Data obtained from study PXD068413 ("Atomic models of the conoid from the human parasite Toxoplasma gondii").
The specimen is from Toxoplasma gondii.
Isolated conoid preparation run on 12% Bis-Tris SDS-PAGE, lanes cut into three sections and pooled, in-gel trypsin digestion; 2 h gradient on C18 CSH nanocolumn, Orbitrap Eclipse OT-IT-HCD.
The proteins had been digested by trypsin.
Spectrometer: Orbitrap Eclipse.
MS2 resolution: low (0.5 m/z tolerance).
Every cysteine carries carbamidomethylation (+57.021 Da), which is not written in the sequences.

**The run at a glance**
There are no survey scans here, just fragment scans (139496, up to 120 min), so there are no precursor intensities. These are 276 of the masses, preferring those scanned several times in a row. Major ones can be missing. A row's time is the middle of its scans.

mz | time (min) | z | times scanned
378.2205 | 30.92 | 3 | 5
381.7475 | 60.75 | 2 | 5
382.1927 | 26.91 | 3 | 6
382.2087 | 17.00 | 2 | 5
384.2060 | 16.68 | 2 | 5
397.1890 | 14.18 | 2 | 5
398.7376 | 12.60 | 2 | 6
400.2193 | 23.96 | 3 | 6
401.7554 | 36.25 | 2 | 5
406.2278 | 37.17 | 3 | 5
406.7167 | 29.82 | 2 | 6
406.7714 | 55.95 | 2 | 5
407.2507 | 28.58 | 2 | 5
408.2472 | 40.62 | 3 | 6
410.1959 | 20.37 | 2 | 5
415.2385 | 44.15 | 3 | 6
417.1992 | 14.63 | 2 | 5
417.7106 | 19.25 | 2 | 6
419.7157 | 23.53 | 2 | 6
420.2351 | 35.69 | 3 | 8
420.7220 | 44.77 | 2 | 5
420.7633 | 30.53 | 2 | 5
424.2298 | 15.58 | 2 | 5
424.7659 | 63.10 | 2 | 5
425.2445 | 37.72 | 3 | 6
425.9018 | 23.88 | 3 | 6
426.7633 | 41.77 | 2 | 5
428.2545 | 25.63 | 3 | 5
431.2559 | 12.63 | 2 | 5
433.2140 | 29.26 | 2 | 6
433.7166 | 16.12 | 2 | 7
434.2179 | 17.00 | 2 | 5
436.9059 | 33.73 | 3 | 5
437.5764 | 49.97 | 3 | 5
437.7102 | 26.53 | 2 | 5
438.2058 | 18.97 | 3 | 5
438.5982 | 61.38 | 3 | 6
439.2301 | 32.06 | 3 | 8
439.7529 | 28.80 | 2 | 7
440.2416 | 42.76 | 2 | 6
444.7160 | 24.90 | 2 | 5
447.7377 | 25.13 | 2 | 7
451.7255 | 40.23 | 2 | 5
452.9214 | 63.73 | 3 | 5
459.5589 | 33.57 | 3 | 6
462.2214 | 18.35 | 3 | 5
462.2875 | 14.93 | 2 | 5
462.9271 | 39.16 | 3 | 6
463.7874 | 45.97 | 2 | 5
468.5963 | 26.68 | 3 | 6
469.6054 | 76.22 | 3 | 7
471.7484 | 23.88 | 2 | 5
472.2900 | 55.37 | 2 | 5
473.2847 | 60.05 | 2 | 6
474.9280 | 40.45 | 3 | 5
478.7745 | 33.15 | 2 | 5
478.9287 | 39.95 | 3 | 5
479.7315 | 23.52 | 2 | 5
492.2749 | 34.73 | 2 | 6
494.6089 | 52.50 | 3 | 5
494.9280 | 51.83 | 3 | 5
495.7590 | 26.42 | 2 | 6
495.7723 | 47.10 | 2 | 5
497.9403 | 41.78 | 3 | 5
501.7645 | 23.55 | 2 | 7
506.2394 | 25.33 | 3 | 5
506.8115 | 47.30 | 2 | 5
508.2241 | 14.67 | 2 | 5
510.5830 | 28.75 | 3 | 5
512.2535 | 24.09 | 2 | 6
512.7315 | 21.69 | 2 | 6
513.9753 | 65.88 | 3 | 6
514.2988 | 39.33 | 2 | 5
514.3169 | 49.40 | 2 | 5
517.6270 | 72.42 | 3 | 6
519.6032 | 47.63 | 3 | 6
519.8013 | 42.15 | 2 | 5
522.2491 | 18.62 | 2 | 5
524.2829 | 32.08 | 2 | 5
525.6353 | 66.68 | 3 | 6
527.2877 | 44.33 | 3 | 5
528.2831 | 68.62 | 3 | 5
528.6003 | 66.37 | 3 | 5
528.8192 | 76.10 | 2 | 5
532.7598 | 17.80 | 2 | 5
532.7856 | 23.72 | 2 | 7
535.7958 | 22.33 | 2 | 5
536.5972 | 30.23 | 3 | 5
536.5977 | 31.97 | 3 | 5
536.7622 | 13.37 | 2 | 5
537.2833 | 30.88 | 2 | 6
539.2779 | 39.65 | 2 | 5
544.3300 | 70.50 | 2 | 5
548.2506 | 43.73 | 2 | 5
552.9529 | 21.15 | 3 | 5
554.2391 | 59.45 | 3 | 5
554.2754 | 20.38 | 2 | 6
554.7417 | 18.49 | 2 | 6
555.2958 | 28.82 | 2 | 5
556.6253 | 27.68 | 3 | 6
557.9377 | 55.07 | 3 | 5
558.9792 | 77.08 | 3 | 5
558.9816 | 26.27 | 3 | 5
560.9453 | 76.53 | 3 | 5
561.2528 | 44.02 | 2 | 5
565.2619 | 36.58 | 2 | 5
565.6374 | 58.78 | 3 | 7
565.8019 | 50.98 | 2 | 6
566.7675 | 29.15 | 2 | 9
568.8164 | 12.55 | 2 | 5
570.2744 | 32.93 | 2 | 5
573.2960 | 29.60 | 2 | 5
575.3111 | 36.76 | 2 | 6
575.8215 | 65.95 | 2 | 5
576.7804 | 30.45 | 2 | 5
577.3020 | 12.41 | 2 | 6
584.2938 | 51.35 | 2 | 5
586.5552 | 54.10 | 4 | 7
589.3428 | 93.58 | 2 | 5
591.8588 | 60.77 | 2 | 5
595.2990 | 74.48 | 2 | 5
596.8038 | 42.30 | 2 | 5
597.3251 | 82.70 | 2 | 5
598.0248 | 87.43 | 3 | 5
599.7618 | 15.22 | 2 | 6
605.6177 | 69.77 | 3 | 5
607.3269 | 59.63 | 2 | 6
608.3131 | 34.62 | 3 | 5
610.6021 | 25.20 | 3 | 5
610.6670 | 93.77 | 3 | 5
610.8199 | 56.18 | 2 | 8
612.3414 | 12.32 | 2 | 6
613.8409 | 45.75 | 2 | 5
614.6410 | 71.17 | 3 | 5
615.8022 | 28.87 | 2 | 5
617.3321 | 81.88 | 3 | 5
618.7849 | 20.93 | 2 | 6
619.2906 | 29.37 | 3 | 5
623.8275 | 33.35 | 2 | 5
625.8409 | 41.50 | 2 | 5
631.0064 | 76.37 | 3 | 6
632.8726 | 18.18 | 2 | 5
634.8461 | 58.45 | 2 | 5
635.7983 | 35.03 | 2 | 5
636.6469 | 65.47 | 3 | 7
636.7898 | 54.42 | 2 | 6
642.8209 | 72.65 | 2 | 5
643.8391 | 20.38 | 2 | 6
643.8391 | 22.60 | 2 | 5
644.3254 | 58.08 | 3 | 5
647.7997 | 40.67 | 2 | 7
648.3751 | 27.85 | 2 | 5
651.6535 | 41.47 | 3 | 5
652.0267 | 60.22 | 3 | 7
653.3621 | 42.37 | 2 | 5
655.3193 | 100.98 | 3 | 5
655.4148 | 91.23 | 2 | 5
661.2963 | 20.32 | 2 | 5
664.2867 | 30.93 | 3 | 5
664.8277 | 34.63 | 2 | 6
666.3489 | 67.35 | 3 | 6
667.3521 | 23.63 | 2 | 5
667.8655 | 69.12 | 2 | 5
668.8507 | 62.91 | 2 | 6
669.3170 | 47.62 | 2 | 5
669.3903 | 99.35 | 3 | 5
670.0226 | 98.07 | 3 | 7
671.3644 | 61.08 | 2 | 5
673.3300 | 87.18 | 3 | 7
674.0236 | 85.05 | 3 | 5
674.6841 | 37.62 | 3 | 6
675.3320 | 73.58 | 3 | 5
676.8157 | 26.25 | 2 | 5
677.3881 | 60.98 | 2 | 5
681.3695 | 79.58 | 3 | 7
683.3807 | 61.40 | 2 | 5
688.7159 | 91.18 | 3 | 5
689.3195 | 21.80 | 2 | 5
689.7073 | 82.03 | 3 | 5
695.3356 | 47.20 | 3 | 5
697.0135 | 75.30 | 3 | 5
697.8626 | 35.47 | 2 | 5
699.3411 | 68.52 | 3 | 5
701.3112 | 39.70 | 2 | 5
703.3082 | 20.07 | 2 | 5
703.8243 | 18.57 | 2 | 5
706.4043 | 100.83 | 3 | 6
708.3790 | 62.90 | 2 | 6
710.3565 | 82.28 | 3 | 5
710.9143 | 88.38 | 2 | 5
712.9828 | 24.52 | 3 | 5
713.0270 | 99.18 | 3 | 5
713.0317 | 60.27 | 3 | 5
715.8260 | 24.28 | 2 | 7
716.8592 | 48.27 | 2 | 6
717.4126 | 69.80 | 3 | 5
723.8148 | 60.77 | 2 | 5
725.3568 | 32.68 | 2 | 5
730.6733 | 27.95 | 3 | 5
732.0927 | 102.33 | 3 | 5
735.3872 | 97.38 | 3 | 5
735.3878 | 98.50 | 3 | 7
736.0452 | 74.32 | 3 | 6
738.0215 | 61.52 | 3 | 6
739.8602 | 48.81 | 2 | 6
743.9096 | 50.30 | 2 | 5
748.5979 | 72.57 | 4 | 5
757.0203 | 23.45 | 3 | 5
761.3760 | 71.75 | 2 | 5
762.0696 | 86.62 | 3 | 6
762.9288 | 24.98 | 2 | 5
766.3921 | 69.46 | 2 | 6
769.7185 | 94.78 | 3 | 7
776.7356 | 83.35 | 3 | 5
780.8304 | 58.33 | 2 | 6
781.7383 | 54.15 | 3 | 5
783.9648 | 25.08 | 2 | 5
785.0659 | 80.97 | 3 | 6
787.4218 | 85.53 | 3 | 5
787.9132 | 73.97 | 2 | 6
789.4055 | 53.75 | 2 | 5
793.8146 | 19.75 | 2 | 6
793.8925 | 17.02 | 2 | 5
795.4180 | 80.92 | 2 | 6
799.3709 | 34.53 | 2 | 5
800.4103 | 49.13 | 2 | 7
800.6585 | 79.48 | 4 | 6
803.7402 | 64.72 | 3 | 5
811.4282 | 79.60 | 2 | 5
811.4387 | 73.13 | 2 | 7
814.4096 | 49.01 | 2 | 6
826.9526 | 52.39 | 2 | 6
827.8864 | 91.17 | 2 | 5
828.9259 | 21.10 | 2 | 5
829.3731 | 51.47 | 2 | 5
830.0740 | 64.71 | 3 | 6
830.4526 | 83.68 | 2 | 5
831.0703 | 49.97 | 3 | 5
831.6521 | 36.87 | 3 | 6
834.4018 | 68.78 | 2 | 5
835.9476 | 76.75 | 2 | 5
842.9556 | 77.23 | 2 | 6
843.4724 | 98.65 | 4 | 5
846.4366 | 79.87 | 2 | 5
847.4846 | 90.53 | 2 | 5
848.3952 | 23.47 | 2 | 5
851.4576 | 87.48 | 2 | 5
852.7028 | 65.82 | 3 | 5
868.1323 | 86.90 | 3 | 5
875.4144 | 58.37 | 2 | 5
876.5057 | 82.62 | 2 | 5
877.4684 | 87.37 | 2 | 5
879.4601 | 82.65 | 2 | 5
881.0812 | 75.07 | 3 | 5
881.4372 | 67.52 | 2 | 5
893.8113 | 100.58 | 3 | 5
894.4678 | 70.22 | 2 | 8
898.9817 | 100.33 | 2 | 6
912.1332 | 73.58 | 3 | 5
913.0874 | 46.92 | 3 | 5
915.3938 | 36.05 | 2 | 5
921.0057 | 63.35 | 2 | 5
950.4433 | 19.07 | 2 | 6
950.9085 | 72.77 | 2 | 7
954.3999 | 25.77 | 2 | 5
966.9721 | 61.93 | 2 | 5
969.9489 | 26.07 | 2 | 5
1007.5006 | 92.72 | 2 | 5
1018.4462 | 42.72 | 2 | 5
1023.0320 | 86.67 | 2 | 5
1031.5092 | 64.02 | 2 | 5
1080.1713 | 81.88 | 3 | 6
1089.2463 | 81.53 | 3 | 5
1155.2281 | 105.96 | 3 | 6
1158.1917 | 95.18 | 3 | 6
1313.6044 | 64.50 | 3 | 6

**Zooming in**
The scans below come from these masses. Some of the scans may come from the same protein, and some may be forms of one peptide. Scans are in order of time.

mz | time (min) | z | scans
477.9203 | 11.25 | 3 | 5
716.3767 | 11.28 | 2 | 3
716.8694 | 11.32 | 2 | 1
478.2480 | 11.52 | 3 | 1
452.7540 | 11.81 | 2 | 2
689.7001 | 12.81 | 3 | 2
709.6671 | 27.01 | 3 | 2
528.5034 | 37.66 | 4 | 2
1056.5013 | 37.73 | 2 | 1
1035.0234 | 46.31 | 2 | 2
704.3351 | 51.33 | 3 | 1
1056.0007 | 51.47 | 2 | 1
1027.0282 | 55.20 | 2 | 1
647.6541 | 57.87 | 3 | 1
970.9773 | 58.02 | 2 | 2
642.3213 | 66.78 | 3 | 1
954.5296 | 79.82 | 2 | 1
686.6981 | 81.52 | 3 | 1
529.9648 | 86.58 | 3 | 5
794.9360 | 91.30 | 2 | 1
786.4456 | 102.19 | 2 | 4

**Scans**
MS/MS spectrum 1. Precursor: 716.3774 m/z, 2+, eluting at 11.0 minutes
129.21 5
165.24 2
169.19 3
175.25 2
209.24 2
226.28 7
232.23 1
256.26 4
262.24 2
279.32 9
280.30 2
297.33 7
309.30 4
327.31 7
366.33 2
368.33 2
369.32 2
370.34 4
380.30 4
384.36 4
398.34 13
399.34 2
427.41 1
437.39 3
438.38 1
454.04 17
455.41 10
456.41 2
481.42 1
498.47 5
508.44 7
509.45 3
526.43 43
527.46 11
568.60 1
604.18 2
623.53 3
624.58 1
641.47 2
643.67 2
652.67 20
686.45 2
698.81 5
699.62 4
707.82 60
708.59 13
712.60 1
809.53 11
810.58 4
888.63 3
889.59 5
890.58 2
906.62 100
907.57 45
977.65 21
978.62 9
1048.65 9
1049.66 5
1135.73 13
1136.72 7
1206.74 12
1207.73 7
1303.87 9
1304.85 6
Ion assignments: y1 +R (175.25), y2 +G (232.23), y6 (641.47), y8 +PA (809.53), y9 +P (906.62), y9++ (454.04), y10 +A (977.65), y11 +A (1048.65), y12 +S (1135.73), y13 +A (1206.74), y13++ (604.18), y14 +P (1303.87), y14++ (652.67), b2 +KP (226.28), b3 +A (297.33), b4 +S (384.36), b5 +A (455.41), b6 +A (526.43), b7 +P (623.53), y9-H2O (888.63), y9-NH3 (889.59), b2-NH3 (209.24), b3-H2O (279.32), b4-H2O (366.33), b5-H2O (437.39), b6-H2O (508.44), a6 (498.47), parent-H2O++ (707.82), b5 isotope (456.41), b6 isotope (527.46), y8 isotope (810.58), y9-NH3 isotope (890.58), y9 isotope (907.57), y10 isotope (978.62), y11 isotope (1049.66), y12 isotope (1136.72), y13 isotope (1207.73), y14 isotope (1304.85)
Ranking:
* KPASAAPPAGTNHGR, 99%

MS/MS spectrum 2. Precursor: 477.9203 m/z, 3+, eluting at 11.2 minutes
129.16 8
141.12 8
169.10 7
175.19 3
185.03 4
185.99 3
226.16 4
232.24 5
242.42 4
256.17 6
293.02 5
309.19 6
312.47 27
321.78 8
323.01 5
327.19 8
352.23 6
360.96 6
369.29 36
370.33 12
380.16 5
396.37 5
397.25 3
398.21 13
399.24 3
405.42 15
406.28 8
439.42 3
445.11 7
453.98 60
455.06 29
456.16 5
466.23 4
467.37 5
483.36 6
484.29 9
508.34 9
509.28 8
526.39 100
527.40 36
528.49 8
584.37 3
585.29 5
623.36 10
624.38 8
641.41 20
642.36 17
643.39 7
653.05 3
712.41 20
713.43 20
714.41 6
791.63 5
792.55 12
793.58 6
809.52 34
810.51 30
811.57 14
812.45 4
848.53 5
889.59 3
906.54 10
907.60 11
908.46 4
Same neutral mass as scan 1, at another charge and at about the same time. The peaks in common include that scan's b2, b6, y1, y2, y6, y8, y9 and y9++.
Ion assignments: y1 +R (175.19), y2 +G (232.24), y3 +H (369.29), y4 +N (483.36), y5 +T (584.37), y6 +G (641.41), y7 +A (712.41), y8 +P (809.52), y8++ (405.42), y9 +P (906.54), y9++ (453.98), b2 +KP (226.16), b6 (526.39), b7++ +P (312.47), b8++ +P (360.96), b9 +A (791.63), b10 +G (848.53), b6-H2O (508.34), b7 or y6-H2O (623.36), y3 isotope (370.33), b6 isotope (527.40)
Ranking:
* KPASAAPPAGTNHGR, 99%

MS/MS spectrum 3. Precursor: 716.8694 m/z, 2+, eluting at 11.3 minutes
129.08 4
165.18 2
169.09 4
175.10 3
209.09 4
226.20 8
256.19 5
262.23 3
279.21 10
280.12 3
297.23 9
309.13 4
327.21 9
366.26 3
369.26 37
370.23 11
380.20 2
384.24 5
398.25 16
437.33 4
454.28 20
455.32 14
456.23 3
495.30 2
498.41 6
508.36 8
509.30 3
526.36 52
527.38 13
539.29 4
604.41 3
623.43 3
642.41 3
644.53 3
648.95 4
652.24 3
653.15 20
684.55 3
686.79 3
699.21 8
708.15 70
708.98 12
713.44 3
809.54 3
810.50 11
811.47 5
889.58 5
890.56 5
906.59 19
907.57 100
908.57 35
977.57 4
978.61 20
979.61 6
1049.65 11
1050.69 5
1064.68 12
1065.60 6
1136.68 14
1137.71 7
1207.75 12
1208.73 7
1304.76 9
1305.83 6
Relative to scan 1, the neutral mass is about 0.98 Da heavier. The peaks in common include that scan's b3, b4, b6, b7, y1, y9++, y13++ and y14++.
Ion assignments: y1 +R (175.10), y3 +HG (369.26), y6 +GTN(deam) (642.41), y7 +A (713.44), y8 +P (810.50), y9 +P (907.57), y9++ (454.28), y10 +A (978.61), y11 +A (1049.65), y12 +S (1136.68), y13 +A (1207.75), y13++ (604.41), y14 +P (1304.76), y14++ (653.15), b2 +KP (226.20), b3 +A (297.23), b4 +S (384.24), b6 +AA (526.36), b7 +P (623.43), b12 (1064.68), y9-H2O (889.58), b3-H2O (279.21), b4-H2O (366.26), b5-H2O (437.33), b6-H2O (508.36), a6 (498.41), parent-H2O++ (708.15), y3 isotope (370.23), b6 isotope (527.38), y8 isotope (811.47), y9 isotope (908.57), y10 isotope (979.61), y11 isotope (1050.69), b12 isotope (1065.60), y12 isotope (1137.71), y13 isotope (1208.73), y14 isotope (1305.83)
Ranking:
* KPASAAPPAGTN(deam)HGR, 98%

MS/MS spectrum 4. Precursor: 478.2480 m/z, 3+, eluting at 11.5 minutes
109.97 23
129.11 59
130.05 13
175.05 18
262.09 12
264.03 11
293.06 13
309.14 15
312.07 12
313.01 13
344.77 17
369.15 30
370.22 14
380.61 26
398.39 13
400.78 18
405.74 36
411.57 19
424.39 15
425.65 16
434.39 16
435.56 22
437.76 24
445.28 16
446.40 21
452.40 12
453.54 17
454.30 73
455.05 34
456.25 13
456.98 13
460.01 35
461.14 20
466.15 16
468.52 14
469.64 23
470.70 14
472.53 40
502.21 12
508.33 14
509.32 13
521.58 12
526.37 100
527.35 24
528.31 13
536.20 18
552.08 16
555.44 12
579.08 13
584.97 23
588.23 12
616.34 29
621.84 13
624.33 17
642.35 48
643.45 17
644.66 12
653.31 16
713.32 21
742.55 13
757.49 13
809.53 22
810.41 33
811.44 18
Same neutral mass as scan 3, at another charge and at about the same time. Shared peaks include scan 3's b6, y1, y3, y6, y7, y8 and y9++.
Ion assignments: y1 +R (175.05), y3 +HG (369.15), y6 +GTN(deam) (642.35), y7 +A (713.32), y8 +P (810.41), y8++ (405.74), y9++ +P (454.30), b5 (455.05), b6 +A (526.37), b7++ +P (312.07), b6-H2O (508.33), y4-H2O or b11-H2O++ (466.15), parent-H2O+++ (472.53), H immonium (109.97), b5 isotope (456.25), b6 isotope (527.35), y6 isotope (643.45), y8 isotope (811.44)
Ranking:
* KPASAAPPAGTN(deam)HGR, 90%

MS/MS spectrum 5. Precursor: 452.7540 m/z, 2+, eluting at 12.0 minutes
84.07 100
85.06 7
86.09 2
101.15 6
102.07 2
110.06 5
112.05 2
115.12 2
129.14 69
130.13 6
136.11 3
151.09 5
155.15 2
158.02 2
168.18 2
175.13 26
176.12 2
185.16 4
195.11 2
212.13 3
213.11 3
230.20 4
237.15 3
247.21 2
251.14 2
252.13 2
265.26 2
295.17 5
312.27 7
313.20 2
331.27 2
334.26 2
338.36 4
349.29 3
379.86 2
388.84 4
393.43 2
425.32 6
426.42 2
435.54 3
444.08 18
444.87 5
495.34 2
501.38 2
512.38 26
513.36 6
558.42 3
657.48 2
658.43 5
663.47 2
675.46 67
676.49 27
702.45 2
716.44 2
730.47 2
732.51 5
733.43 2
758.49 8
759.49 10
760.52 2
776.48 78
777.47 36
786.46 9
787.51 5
Ion assignments: y1 +R (175.13), y2 +H (312.27), y3 +I (425.32), y4 +S (512.38), y5 +Y (675.46), y5++ (338.36), y6 +T (776.48), y6++ (388.84), b2 +KT (230.20), b6 (730.47), y2-NH3 (295.17), y4-NH3 (495.34), y5-NH3 (658.43), y6-H2O (758.49), y6-NH3 (759.49), b2-H2O (212.13), a1 (101.15), parent-H2O++ (444.08), H immonium (110.06), Y immonium (136.11), y3 isotope (426.42), y4 isotope (513.36), y5 isotope (676.49), y6-NH3 isotope (760.52), y6 isotope (777.47)
Ranking:
* KTYSIHR, 99%

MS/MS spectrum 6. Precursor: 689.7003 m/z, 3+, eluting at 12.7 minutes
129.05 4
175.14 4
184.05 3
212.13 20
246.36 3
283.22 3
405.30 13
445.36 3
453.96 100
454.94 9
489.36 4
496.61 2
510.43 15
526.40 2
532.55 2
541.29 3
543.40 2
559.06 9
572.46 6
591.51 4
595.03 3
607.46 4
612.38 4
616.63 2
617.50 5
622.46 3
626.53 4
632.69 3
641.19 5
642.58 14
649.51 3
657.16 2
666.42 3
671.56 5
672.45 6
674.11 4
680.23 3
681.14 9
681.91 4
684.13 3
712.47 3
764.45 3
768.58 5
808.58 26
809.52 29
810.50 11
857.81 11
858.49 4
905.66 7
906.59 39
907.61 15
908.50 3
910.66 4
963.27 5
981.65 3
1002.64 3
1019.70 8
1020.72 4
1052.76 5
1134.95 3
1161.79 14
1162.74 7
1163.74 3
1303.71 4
Compared with scan 1, the neutral mass is about 635.34 Da heavier. The peaks in common include scan 1's y1, y8, y9, y9++ and y14. Shifted by that mass: that scan's b4 to 1019.70 (b11 here), b6 to 1161.79 (b13 here).
Ion assignments: y1 +R (175.14), y7 (712.47), y8 +P (809.52), y8++ (405.30), y9 +P (906.59), y9++ (453.96), y14 (1303.71), y18++ (857.81), y20++ +PN (963.27), y20+++ (642.58), b8 (764.45), b11 +PAS (1019.70), b11++ (510.43), b13 +AA (1161.79), b11-NH3 (1002.64), a3 (212.13), y8 isotope (810.50), y9 isotope (907.61), b11 isotope (1020.72), b13 isotope (1162.74)
Ranking:
* AAPNPGKKPASAAPPAGTNHGR, 99%

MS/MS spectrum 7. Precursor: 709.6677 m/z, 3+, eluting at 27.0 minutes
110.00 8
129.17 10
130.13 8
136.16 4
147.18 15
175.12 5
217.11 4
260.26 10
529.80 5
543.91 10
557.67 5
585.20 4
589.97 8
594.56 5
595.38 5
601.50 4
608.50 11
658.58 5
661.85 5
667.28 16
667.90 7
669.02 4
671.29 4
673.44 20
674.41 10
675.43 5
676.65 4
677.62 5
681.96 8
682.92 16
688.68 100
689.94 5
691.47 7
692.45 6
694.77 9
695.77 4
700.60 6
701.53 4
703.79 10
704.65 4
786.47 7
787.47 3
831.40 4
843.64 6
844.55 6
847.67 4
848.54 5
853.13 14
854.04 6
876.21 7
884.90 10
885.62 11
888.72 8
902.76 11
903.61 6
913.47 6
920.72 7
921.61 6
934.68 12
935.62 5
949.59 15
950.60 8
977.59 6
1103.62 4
Ion assignments: y1 +K (147.18), y2 +I (260.26), y10++ (589.97), b6 (673.44), b7 +L (786.47), b8 +Y (949.59), b9++ +H (543.91), b10++ +E (608.50), b11++ +M(ox) (681.96), b15++ (884.90), b16++ +V (934.68), y1-H2O (129.17), y6-NH3 (601.50), parent-H2O+++ (703.79), H immonium (110.00), Y immonium (136.16), b6 isotope (674.41), b7 isotope (787.47), b8 isotope (950.60)
Ranking:
* TREGNDLYHEM(ox)M(ox)TTGVIK, 99%

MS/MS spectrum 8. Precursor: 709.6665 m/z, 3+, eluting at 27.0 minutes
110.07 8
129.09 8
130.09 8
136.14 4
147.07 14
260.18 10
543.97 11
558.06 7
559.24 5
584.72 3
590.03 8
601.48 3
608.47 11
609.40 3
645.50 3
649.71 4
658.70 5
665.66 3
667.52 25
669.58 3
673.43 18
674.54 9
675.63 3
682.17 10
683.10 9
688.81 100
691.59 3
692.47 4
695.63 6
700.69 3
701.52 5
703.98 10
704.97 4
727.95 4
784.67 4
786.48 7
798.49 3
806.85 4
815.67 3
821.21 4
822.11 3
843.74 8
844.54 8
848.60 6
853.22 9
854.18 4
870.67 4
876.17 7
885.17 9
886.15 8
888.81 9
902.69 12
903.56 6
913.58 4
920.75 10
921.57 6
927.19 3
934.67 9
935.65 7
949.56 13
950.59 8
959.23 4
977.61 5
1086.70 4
Same precursor as scan 7 and at about the same time. Shared peaks include that scan's b9++, b10++, b11++, b15++, b16++, y1, y2 and y10++.
Ion assignments: y1 +K (147.07), y2 +I (260.18), y10++ (590.03), y12++ +LY (727.95), b6 (673.43), b7 +L (786.48), b8 +Y (949.56), b9 +H (1086.70), b9++ (543.97), b10++ +E (608.47), b11++ +M(ox) (682.17), b15++ (885.17), b16++ +V (934.67), y1-H2O (129.09), y6-NH3 (601.48), parent-H2O+++ (703.98), H immonium (110.07), Y immonium (136.14), b6 isotope (674.54), b8 isotope (950.59)
Ranking:
* TREGNDLYHEM(ox)M(ox)TTGVIK, 99%

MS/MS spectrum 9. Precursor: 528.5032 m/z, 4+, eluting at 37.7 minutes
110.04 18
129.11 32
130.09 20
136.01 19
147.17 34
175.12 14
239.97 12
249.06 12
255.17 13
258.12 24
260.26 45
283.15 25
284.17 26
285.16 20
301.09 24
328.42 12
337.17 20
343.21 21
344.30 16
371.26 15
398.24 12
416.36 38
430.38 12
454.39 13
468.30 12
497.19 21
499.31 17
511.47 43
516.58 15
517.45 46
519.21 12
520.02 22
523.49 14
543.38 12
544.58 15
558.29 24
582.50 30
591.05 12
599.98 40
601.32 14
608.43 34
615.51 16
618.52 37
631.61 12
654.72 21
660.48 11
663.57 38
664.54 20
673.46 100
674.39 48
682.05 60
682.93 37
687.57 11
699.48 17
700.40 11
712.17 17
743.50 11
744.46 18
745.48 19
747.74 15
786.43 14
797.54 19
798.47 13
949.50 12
Compared with scan 8, the neutral mass is about 15.99 Da lighter. Shared peaks include that scan's b7, b8, b10++, b11++, y1 and y2.
Ion assignments: y1 +K (147.17), y2 +I (260.26), y4 +GV (416.36), y5 +T (517.45), y6 +T (618.52), y11++ (663.57), b2 +TR (258.12), b5 +EGN (558.29), b6++ +D (337.17), b7 +L (786.43), b8 +Y (949.50), b10++ +HE (608.43), b11++ +M(ox) (682.05), y1-H2O (129.11), H immonium (110.04), Y immonium (136.01)
Ranking:
* TREGNDLYHEM(ox)MTTGVIK, 80%
* TREGNDLYHEMM(ox)TTGVIK, 20%
The site of the modification is ambiguous.

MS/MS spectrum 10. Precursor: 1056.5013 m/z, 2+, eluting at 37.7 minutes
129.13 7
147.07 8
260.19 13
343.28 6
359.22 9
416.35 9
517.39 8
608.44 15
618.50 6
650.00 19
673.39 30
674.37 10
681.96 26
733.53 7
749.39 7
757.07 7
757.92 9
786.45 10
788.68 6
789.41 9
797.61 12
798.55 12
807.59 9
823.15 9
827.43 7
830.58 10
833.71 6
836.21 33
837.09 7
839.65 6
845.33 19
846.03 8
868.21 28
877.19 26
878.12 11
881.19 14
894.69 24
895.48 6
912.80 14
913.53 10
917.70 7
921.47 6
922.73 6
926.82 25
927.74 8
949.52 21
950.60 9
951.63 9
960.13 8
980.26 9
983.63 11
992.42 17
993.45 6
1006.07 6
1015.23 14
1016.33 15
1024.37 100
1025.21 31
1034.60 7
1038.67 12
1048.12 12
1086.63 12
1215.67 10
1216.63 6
Ion assignments: y1 +K (147.07), y2 +I (260.19), y4 +GV (416.35), y5 +T (517.39), y6 +T (618.50), y7 +M (749.39), b6 (673.39), b7 +L (786.45), b8 +Y (949.52), b9 +H (1086.63), b10 +E (1215.67), b10++ (608.44), b11++ +M(ox) (681.96), b15++ (877.19), y1-H2O (129.13), a8 (921.47), a3 or y3 (359.22), b6 isotope (674.37), b8 isotope (950.60), b10 isotope (1216.63)
Ranking:
* TREGNDLYHEM(ox)MTTGVIK isolated at M+1, 95%

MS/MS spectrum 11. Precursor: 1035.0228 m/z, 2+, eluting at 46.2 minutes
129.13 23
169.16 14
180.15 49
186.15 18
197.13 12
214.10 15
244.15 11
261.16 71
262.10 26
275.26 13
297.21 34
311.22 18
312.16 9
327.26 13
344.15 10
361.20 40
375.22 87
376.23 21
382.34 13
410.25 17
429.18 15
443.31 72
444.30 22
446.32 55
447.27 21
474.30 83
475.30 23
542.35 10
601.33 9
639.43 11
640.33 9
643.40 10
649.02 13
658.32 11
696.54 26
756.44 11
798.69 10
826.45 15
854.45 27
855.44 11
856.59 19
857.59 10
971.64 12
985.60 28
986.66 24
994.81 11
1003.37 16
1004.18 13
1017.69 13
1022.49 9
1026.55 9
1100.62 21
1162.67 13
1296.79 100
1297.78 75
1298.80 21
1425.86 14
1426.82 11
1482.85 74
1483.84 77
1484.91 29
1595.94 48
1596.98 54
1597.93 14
Ion assignments: y2 +KK (275.26), y4 +PA (443.31), y5 +V (542.35), y6 +P (639.43), y7 +G (696.54), y8 +C (856.59), y9 +E (985.60), y10 +D (1100.62), y12 +PV (1296.79), y12++ (649.02), y13 +E (1425.86), y14 +G (1482.85), y15 +I (1595.94), y15++ (798.69), b2 +IM(ox) (261.16), b3 +N (375.22), b4 +V (474.30), y1-H2O (129.13), b2-NH3 (244.15), b7-NH3 (756.44), a4 (446.32), b3 isotope (376.23), y4 isotope (444.30), b4 isotope (475.30), y8 isotope (857.59), y12 isotope (1297.78), y13 isotope (1426.82), y14 isotope (1483.84), y15 isotope (1596.98)
Ranking:
* IM(ox)NVIGEPVDECGPVPAKK, 99%

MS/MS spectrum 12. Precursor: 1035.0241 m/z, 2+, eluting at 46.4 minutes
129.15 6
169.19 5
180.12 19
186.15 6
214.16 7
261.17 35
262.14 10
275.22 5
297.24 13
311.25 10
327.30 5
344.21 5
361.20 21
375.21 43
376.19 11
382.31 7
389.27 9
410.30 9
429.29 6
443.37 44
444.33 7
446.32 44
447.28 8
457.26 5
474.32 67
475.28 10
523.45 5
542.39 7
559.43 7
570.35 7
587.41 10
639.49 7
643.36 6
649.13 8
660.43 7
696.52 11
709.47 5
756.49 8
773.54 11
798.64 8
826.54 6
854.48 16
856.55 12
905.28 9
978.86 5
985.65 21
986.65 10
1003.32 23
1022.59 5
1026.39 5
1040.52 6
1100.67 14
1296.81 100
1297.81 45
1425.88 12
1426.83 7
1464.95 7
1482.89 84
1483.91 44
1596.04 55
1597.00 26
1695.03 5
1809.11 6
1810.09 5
The same precursor as scan 11 and at about the same time. Recurring here: scan 11's y9, y10, y12, y12++, y13, y14, y15 and y15++.
Ion assignments: y2 +KK (275.22), y4 +PA (443.37), y5 +V (542.39), y6 +P (639.49), y7 +G (696.52), y8 +C (856.55), y9 +E (985.65), y10 +D (1100.67), y12 +PV (1296.81), y12++ (649.13), y13 +E (1425.88), y14 +G (1482.89), y15 +I (1596.04), y15++ (798.64), y16 +V (1695.03), y17 +N (1809.11), y17++ (905.28), y18++ +M(ox) (978.86), b2 +IM(ox) (261.17), b3 +N (375.21), b4 +V (474.32), b5 +I (587.41), b7 +GE (773.54), y1-H2O (129.15), y14-H2O (1464.95), b4-NH3 (457.26), b5-NH3 (570.35), b7-NH3 (756.49), a4 (446.32), a5 (559.43), parent-H2O++ (1026.39), b3 isotope (376.19), y4 isotope (444.33), b4 isotope (475.28), y9 isotope (986.65), y12 isotope (1297.81), y13 isotope (1426.83), y14 isotope (1483.91), y15 isotope (1597.00), y17 isotope (1810.09)
Ranking:
* IM(ox)NVIGEPVDECGPVPAKK, 99%

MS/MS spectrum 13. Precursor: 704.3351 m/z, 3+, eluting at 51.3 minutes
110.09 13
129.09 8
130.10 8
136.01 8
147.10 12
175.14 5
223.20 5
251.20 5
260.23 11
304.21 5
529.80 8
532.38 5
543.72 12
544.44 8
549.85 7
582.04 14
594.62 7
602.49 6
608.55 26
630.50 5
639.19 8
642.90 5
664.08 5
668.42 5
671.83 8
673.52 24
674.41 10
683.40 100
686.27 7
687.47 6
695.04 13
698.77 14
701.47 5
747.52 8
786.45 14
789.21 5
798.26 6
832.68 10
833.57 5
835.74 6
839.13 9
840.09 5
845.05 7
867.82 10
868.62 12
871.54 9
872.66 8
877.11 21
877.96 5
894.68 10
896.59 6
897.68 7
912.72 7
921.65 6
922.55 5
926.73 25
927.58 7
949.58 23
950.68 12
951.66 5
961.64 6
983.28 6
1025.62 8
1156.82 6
Compared with scan 8, the neutral mass is about 15.99 Da lighter. Recurring here: scan 8's b6, b7, b8, b9++, b10++, y1 and y2. Shifted by that mass, divided by the ion's charge: that scan's b15++ to 877.11, b16++ to 926.73, y10++ to 582.04.
Ion assignments: y1 +K (147.10), y2 +I (260.23), y8 (896.59), y9 +E (1025.62), y10++ +H (582.04), b6 (673.52), b7 +L (786.45), b8 +Y (949.58), b9++ +H (543.72), b10++ +E (608.55), b15++ (877.11), b16++ +V (926.73), b17++ +I (983.28), y1-H2O (129.09), parent-H2O+++ (698.77), H immonium (110.09), Y immonium (136.01), b6 isotope (674.41), b8 isotope (950.68)
Ranking:
* TREGNDLYHEMM(ox)TTGVIK, 60%
* TREGNDLYHEM(ox)MTTGVIK, 40%
The site of the modification is ambiguous.

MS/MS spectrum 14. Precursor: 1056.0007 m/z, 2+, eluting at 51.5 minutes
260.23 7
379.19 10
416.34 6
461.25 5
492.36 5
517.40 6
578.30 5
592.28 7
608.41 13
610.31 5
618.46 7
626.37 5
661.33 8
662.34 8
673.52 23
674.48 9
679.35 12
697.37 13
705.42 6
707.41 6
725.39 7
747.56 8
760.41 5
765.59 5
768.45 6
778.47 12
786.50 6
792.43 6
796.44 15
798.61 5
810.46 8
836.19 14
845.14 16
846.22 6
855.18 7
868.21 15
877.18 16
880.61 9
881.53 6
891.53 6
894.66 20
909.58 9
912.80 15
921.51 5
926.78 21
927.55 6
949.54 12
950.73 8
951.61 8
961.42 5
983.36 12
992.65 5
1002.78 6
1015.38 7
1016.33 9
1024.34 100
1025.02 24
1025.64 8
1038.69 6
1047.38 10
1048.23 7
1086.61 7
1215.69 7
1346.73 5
Relative to scan 8, the neutral mass is about 15.99 Da lighter. The peaks in common include that scan's b6, b7, b8, b9, b10++ and y2. Shifted by that mass, divided by the ion's charge: that scan's b15++ to 877.18.
Ion assignments: y2 +IK (260.23), y5 +TGV (517.40), y6 +T (618.46), y7 +M(ox) (765.59), y9 +EM (1025.64), b6 (673.52), b7 +L (786.50), b8 +Y (949.54), b9 +H (1086.61), b10 +E (1215.69), b10++ (608.41), b11 +M (1346.73), b15++ (877.18), b7-H2O (768.45), a8 (921.51), y7-H2O or b12++ (747.56), parent-H2O++ (1047.38), b6 isotope (674.48), b8 isotope (950.73)
Ranking:
* TREGNDLYHEMM(ox)TTGVIK, 90%
* TREGNDLYHEM(ox)MTTGVIK, 10%
The site of the modification is ambiguous.

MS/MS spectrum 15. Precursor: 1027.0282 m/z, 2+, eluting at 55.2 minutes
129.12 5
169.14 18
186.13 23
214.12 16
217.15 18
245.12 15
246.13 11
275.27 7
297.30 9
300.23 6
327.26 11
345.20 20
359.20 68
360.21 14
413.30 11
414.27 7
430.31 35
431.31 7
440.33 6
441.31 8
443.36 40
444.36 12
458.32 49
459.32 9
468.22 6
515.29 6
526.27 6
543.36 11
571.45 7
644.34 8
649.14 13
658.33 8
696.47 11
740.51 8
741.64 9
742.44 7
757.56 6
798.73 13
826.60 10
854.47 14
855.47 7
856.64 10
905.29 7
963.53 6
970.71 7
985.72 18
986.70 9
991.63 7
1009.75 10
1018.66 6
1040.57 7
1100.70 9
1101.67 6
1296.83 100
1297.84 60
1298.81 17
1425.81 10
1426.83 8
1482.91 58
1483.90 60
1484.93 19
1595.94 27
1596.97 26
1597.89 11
Compared with scan 11, this peptide measures about 15.99 Da lighter. The peaks in common include scan 11's y9, y10, y12, y12++, y13, y14, y15 and y15++. Shifted by that mass: that scan's b2 to 245.12, b3 to 359.20, b4 to 458.32.
Ion assignments: y2 +KK (275.27), y4 +PA (443.36), y7 +GPV (696.47), y8 +C (856.64), y9 +E (985.72), y10 +D (1100.70), y12 +PV (1296.83), y12++ (649.14), y13 +E (1425.81), y14 +G (1482.91), y15 +I (1595.94), y15++ (798.73), y17++ +NV (905.29), y18++ +M (970.71), b2 +IM (245.12), b3 +N (359.20), b4 +V (458.32), b5 +I (571.45), b7 +GE (757.56), b8 +P (854.47), y1-H2O (129.12), b4-H2O (440.33), b4-NH3 (441.31), b7-NH3 (740.51), a2 (217.15), a4 (430.31), a5 (543.36), a8 (826.60), a10 (1040.57), b3 isotope (360.21), y4 isotope (444.36), b4 isotope (459.32), b8 isotope (855.47), y9 isotope (986.70), y10 isotope (1101.67), y12 isotope (1297.84), y13 isotope (1426.83), y15 isotope (1596.97)
Ranking:
* IMNVIGEPVDECGPVPAKK, 99%

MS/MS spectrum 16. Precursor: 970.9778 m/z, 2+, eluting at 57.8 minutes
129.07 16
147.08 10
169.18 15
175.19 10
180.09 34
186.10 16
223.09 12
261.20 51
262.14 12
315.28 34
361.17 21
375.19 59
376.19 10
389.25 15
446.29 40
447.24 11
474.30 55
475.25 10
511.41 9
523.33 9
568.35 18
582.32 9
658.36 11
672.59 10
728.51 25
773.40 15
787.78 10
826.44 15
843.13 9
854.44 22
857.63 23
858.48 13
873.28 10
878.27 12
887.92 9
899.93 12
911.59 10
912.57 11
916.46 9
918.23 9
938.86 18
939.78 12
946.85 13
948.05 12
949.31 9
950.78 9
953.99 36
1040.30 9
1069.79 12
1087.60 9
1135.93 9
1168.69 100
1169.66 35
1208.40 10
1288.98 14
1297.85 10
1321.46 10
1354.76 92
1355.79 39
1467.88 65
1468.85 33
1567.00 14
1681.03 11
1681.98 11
Relative to scan 11, the neutral mass is about 128.09 Da lighter. Shared peaks include that scan's b2, b3 and b4. Moved by the same mass: scan 11's y2 to 147.08 (y1 here), y4 to 315.28 (y3 here), y6 to 511.41 (y5 here), y7 to 568.35 (y6 here), y8 to 728.51 (y7 here).
Ion assignments: y1 +K (147.08), y3 +PA (315.28), y5 +PV (511.41), y6 +G (568.35), y7 +C (728.51), y8 +E (857.63), y11 +PVD (1168.69), y12 +E (1297.85), y13 +G (1354.76), y14 +I (1467.88), y15 +V (1567.00), y16 +N (1681.03), b2 +IM(ox) (261.20), b3 +N (375.19), b4 +V (474.30), b7 +IGE (773.40), y1-H2O (129.07), a4 (446.29), b3 isotope (376.19), b4 isotope (475.25), y8 isotope (858.48), y11 isotope (1169.66), y13 isotope (1355.79), y14 isotope (1468.85), y16 isotope (1681.98)
Ranking:
* IM(ox)NVIGEPVDECGPVPAK, 99%

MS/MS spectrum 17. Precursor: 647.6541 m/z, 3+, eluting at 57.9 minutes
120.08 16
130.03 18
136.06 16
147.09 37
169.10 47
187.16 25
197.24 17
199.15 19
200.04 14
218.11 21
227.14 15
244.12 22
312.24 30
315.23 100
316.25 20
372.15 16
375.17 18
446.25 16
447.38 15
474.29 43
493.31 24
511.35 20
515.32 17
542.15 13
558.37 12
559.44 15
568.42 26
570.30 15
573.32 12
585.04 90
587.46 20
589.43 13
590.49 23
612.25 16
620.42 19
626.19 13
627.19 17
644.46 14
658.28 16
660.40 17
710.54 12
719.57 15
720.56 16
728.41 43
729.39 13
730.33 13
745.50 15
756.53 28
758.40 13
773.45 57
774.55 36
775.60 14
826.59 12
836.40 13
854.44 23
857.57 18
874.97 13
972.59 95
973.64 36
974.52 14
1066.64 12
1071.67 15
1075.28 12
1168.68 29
Same neutral mass as scan 16, in a different charge state and at about the same time. Shared peaks include that scan's b7, y1, y3, y5, y6, y7, y8 and y11.
Ion assignments: y1 +K (147.09), y2 +A (218.11), y3 +P (315.23), y5 +PV (511.35), y6 +G (568.42), y7 +C (728.41), y8 +E (857.57), y9 +D (972.59), y10 +V (1071.67), y11 +P (1168.68), y11++ (585.04), b3 +IM(ox)N (375.17), b4 +V (474.29), b5 +I (587.46), b6 +G (644.46), b7 +E (773.45), b5-NH3 (570.30), a4 (446.25), y7 isotope (729.39), b7 isotope (774.55), y9 isotope (973.64)
Ranking:
* IM(ox)NVIGEPVDECGPVPAK, 99%

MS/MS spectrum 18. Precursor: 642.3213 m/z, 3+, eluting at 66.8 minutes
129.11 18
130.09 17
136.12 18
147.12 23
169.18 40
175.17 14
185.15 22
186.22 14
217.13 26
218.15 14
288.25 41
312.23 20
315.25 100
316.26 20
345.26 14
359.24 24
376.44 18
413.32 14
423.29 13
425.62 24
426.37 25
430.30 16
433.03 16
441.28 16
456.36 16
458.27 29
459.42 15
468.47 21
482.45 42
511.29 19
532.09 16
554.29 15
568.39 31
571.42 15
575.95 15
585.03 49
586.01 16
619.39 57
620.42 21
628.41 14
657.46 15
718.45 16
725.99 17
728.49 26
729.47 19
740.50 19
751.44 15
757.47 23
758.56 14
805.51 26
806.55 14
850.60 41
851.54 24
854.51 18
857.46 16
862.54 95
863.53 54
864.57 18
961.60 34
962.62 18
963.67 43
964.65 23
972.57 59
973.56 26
Against scan 17, the neutral mass is about 16.00 Da lighter. Recurring here: scan 17's y1, y3, y5, y6, y7, y8, y9 and y11++. Moved by the same mass: scan 17's b3 to 359.24, b4 to 458.27, b5 to 571.42, b6 to 628.41, b7 to 757.47.
Ion assignments: y1 +K (147.12), y3 +PA (315.25), y5 +PV (511.29), y6 +G (568.39), y7 +C (728.49), y8 +E (857.46), y9 +D (972.57), y11++ +PV (585.03), b3 +IMN (359.24), b4 +V (458.27), b5 +I (571.42), b6 +G (628.41), b7 +E (757.47), b8 +P (854.51), y1-H2O (129.11), b4-NH3 (441.28), b9-H2O++ (468.47), a2 (217.13), a4 (430.30), b7 isotope (758.56), y9 isotope (973.56)
Ranking:
* IMNVIGEPVDECGPVPAK, 99%

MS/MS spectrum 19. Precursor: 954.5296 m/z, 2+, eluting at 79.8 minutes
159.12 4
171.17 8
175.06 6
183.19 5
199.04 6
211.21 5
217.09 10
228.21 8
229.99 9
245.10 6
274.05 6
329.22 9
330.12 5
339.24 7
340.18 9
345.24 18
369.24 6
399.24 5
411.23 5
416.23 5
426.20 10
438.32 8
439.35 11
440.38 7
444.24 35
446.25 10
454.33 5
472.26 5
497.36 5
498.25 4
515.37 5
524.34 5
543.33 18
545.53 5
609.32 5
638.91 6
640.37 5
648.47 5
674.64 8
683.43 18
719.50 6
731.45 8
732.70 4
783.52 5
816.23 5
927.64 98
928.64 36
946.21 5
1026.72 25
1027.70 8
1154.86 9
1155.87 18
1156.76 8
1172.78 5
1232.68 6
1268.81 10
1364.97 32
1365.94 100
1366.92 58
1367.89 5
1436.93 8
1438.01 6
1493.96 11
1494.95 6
Ion assignments: y1 +R (175.06), y3 +LG (345.24), y4 +T (446.25), y6 +VE (674.64), y7 +G (731.45), y9 +PV (927.64), y10 +V (1026.72), y11 +Q(deam) (1155.87), y12 +I (1268.81), y13 +P (1365.94), y13++ (683.43), y14 +A (1436.93), y15 +G (1493.96), b5 (472.26), b6 +A (543.33), b7 +P (640.37), b5-H2O (454.33), a2 (171.17), a5 (444.24), a6 (515.37), y9 isotope (928.64), y10 isotope (1027.70), y11 isotope (1156.76), y13 isotope (1366.92), y14 isotope (1438.01), y15 isotope (1494.95)
Ranking:
* VVDTGAPIQ(deam)VPVGVETLGR, 95%

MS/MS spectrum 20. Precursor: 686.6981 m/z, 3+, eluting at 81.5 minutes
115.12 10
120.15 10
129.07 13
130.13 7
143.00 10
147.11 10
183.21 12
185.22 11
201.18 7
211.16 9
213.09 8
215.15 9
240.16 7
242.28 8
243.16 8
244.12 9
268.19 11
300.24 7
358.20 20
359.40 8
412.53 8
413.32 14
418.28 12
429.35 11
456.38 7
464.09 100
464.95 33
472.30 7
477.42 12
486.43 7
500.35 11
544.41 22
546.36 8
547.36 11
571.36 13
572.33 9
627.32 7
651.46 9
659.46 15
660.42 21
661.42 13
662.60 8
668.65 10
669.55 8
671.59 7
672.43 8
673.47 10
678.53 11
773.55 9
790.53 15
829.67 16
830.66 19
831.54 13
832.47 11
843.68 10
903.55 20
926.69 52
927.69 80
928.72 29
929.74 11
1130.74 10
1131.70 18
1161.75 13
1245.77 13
Ion assignments: y1 +K (147.11), y4 +TGI (418.28), y5 +Q(deam) (547.36), y6 +L (660.42), y7 +L (773.55), y8 +G (830.66), y9 +P (927.69), b2 +AA (143.00), b3 +P (240.16), b5 +LF (500.35), b6 +A (571.36), b11 (1131.70), y2-H2O (242.28), y3-NH3 (300.24), a2 (115.12), a5 (472.30), F immonium (120.15), y8 isotope (831.54), y9 isotope (928.72)
Ranking:
* AAPLFADQSTEPGLLQ(deam)TGIK, 90%

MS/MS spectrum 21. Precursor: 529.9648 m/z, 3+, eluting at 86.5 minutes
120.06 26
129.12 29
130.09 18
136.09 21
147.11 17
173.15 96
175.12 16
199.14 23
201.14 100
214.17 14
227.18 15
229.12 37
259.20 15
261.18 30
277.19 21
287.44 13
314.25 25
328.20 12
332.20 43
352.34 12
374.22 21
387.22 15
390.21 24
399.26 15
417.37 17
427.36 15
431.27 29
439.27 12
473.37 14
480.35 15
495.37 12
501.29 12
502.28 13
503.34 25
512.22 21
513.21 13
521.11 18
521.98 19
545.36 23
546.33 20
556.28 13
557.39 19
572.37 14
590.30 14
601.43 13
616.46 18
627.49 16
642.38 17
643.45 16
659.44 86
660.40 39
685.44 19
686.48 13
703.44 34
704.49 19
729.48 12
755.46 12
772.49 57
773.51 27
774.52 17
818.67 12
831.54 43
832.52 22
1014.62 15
Ion assignments: y1 +K (147.11), y2 +N (261.18), y3 +A (332.20), y4 +V (431.27), y5 +N (545.36), y6 +N (659.44), y7 +I (772.49), y9 +EL (1014.62), b2 +TV (201.14), b3 +L (314.25), b4 +I (427.36), b6 +M(ox)E (703.44), y1-H2O (129.12), y6-NH3 (642.38), y7-NH3 (755.46), a2 (173.15), b6-H2O or y12-H2O++ (685.44), y6 isotope (660.40), b6 isotope (704.49), y7 isotope (773.51)
Ranking:
* TVLIM(ox)ELINNVANK, 99%

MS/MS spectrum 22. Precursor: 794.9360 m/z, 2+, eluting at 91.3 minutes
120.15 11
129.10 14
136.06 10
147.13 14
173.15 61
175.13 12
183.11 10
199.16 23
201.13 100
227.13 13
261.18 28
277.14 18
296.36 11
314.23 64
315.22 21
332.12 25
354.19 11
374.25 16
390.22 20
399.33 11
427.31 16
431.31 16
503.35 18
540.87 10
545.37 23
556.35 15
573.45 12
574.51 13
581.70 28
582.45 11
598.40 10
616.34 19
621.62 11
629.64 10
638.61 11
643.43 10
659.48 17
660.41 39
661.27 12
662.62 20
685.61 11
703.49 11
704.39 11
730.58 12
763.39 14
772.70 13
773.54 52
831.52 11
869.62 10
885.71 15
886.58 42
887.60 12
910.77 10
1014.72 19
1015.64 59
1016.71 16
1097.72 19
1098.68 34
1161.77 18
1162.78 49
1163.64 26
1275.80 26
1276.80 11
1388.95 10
Relative to scan 21, this peptide measures about 0.98 Da heavier. The peaks in common include scan 21's b2, b4, b6, y1, y2, y3, y4 and y5.
Ion assignments: y1 +K (147.13), y2 +N (261.18), y3 +A (332.12), y4 +V (431.31), y5 +N (545.37), y6 +N(deam) (660.41), y7 +I (773.54), y8 +L (886.58), y9 +E (1015.64), y10 +M(ox) (1162.78), y11 +I (1275.80), y11++ (638.61), y12 +L (1388.95), b2 +TV (201.13), b4 +LI (427.31), b5 +M(ox) (574.51), b6 +E (703.49), y1-H2O (129.10), y6-NH3 (643.43), b2-H2O (183.11), b3-H2O (296.36), b5-H2O (556.35), a2 (173.15), a4 (399.33), b3 or y3-H2O (314.23), y6 isotope (661.27), y8 isotope (887.60), y9 isotope (1016.71), y10 isotope (1163.64), y11 isotope (1276.80)
Ranking:
* TVLIM(ox)ELIN(deam)NVANK, 90%
* TVLIM(ox)ELINN(deam)VANK, 10%
The site of the modification is ambiguous.

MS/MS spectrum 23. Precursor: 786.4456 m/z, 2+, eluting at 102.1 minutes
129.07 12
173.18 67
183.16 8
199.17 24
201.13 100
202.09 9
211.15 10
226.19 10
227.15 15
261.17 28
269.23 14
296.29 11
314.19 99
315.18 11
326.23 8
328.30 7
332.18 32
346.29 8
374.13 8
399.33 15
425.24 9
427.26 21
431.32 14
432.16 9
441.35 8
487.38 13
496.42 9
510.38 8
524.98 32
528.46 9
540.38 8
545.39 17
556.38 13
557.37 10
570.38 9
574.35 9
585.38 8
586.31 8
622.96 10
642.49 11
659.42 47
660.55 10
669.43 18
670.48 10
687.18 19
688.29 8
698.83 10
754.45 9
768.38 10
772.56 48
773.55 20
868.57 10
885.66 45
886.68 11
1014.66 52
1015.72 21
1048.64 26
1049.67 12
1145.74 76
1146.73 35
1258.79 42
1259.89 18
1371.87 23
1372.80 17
Relative to scan 21, the neutral mass is about 16.00 Da lighter. Shared peaks include that scan's b4, y2, y3, y4, y5, y6, y7 and y9.
Ion assignments: y2 +NK (261.17), y3 +A (332.18), y4 +V (431.32), y5 +N (545.39), y6 +N (659.42), y7 +I (772.56), y8 +L (885.66), y9 +E (1014.66), y10 +M (1145.74), y11 +I (1258.79), y12 +L (1371.87), b2 +TV (201.13), b3 +L (314.19), b4 +I (427.26), y1-H2O (129.07), y6-NH3 (642.49), y8-NH3 (868.57), b2-H2O (183.16), b3-H2O (296.29), b5-H2O (540.38), b6-H2O (669.43), a2 (173.18), a4 (399.33), y6 isotope (660.55), b6-H2O isotope (670.48), y7 isotope (773.55), y8 isotope (886.68), y9 isotope (1015.72), y10 isotope (1146.73), y11 isotope (1259.89), y12 isotope (1372.80)
Ranking:
* TVLIMELINNVANK, 99%

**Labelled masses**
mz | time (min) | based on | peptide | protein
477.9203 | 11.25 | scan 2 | KPASAAPPAGTNHGR | ATPB
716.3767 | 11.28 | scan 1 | KPASAAPPAGTNHGR | ATPB
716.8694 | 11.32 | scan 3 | KPASAAPPAGTN(deam)HGR | ATPB
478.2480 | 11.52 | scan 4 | KPASAAPPAGTN(deam)HGR | ATPB
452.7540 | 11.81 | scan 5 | KTYSIHR | ATPB
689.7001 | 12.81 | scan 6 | AAPNPGKKPASAAPPAGTNHGR | ATPB
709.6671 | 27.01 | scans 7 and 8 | TREGNDLYHEM(ox)M(ox)TTGVIK | ATPB
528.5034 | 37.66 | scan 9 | TREGNDLYHEM(ox)MTTGVIK (site uncertain) | ATPB
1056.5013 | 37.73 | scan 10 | TREGNDLYHEM(ox)MTTGVIK isolated at M+1 | ATPB
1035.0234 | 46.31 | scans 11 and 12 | IM(ox)NVIGEPVDECGPVPAKK | ATPB
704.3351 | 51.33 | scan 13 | TREGNDLYHEMM(ox)TTGVIK (site uncertain) | ATPB
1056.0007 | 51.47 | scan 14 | TREGNDLYHEMM(ox)TTGVIK (site uncertain) | ATPB
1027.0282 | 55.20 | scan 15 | IMNVIGEPVDECGPVPAKK | ATPB
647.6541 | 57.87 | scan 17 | IM(ox)NVIGEPVDECGPVPAK | ATPB
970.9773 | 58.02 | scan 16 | IM(ox)NVIGEPVDECGPVPAK | ATPB
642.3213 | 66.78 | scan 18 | IMNVIGEPVDECGPVPAK | ATPB
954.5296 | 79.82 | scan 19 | VVDTGAPIQ(deam)VPVGVETLGR | ATPB
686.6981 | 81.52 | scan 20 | AAPLFADQSTEPGLLQ(deam)TGIK | ATPB
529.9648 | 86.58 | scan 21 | TVLIM(ox)ELINNVANK | ATPB
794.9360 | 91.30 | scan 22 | TVLIM(ox)ELIN(deam)NVANK (site uncertain) | ATPB
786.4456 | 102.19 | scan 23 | TVLIMELINNVANK | ATPB

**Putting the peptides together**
- Scans 1, 2, 3, 4, 5, 6, 7, 8, 9, 10, 11, 12, 13, 14, 15, 16, 17, 18, 19, 20, 21, 22 and 23: 9 peptides of ATP synthase subunit beta (ATPB, A0A125YYY5). These scans cover residues 62-83, 146-209, 234-247 and 261-278 of its 560 residues.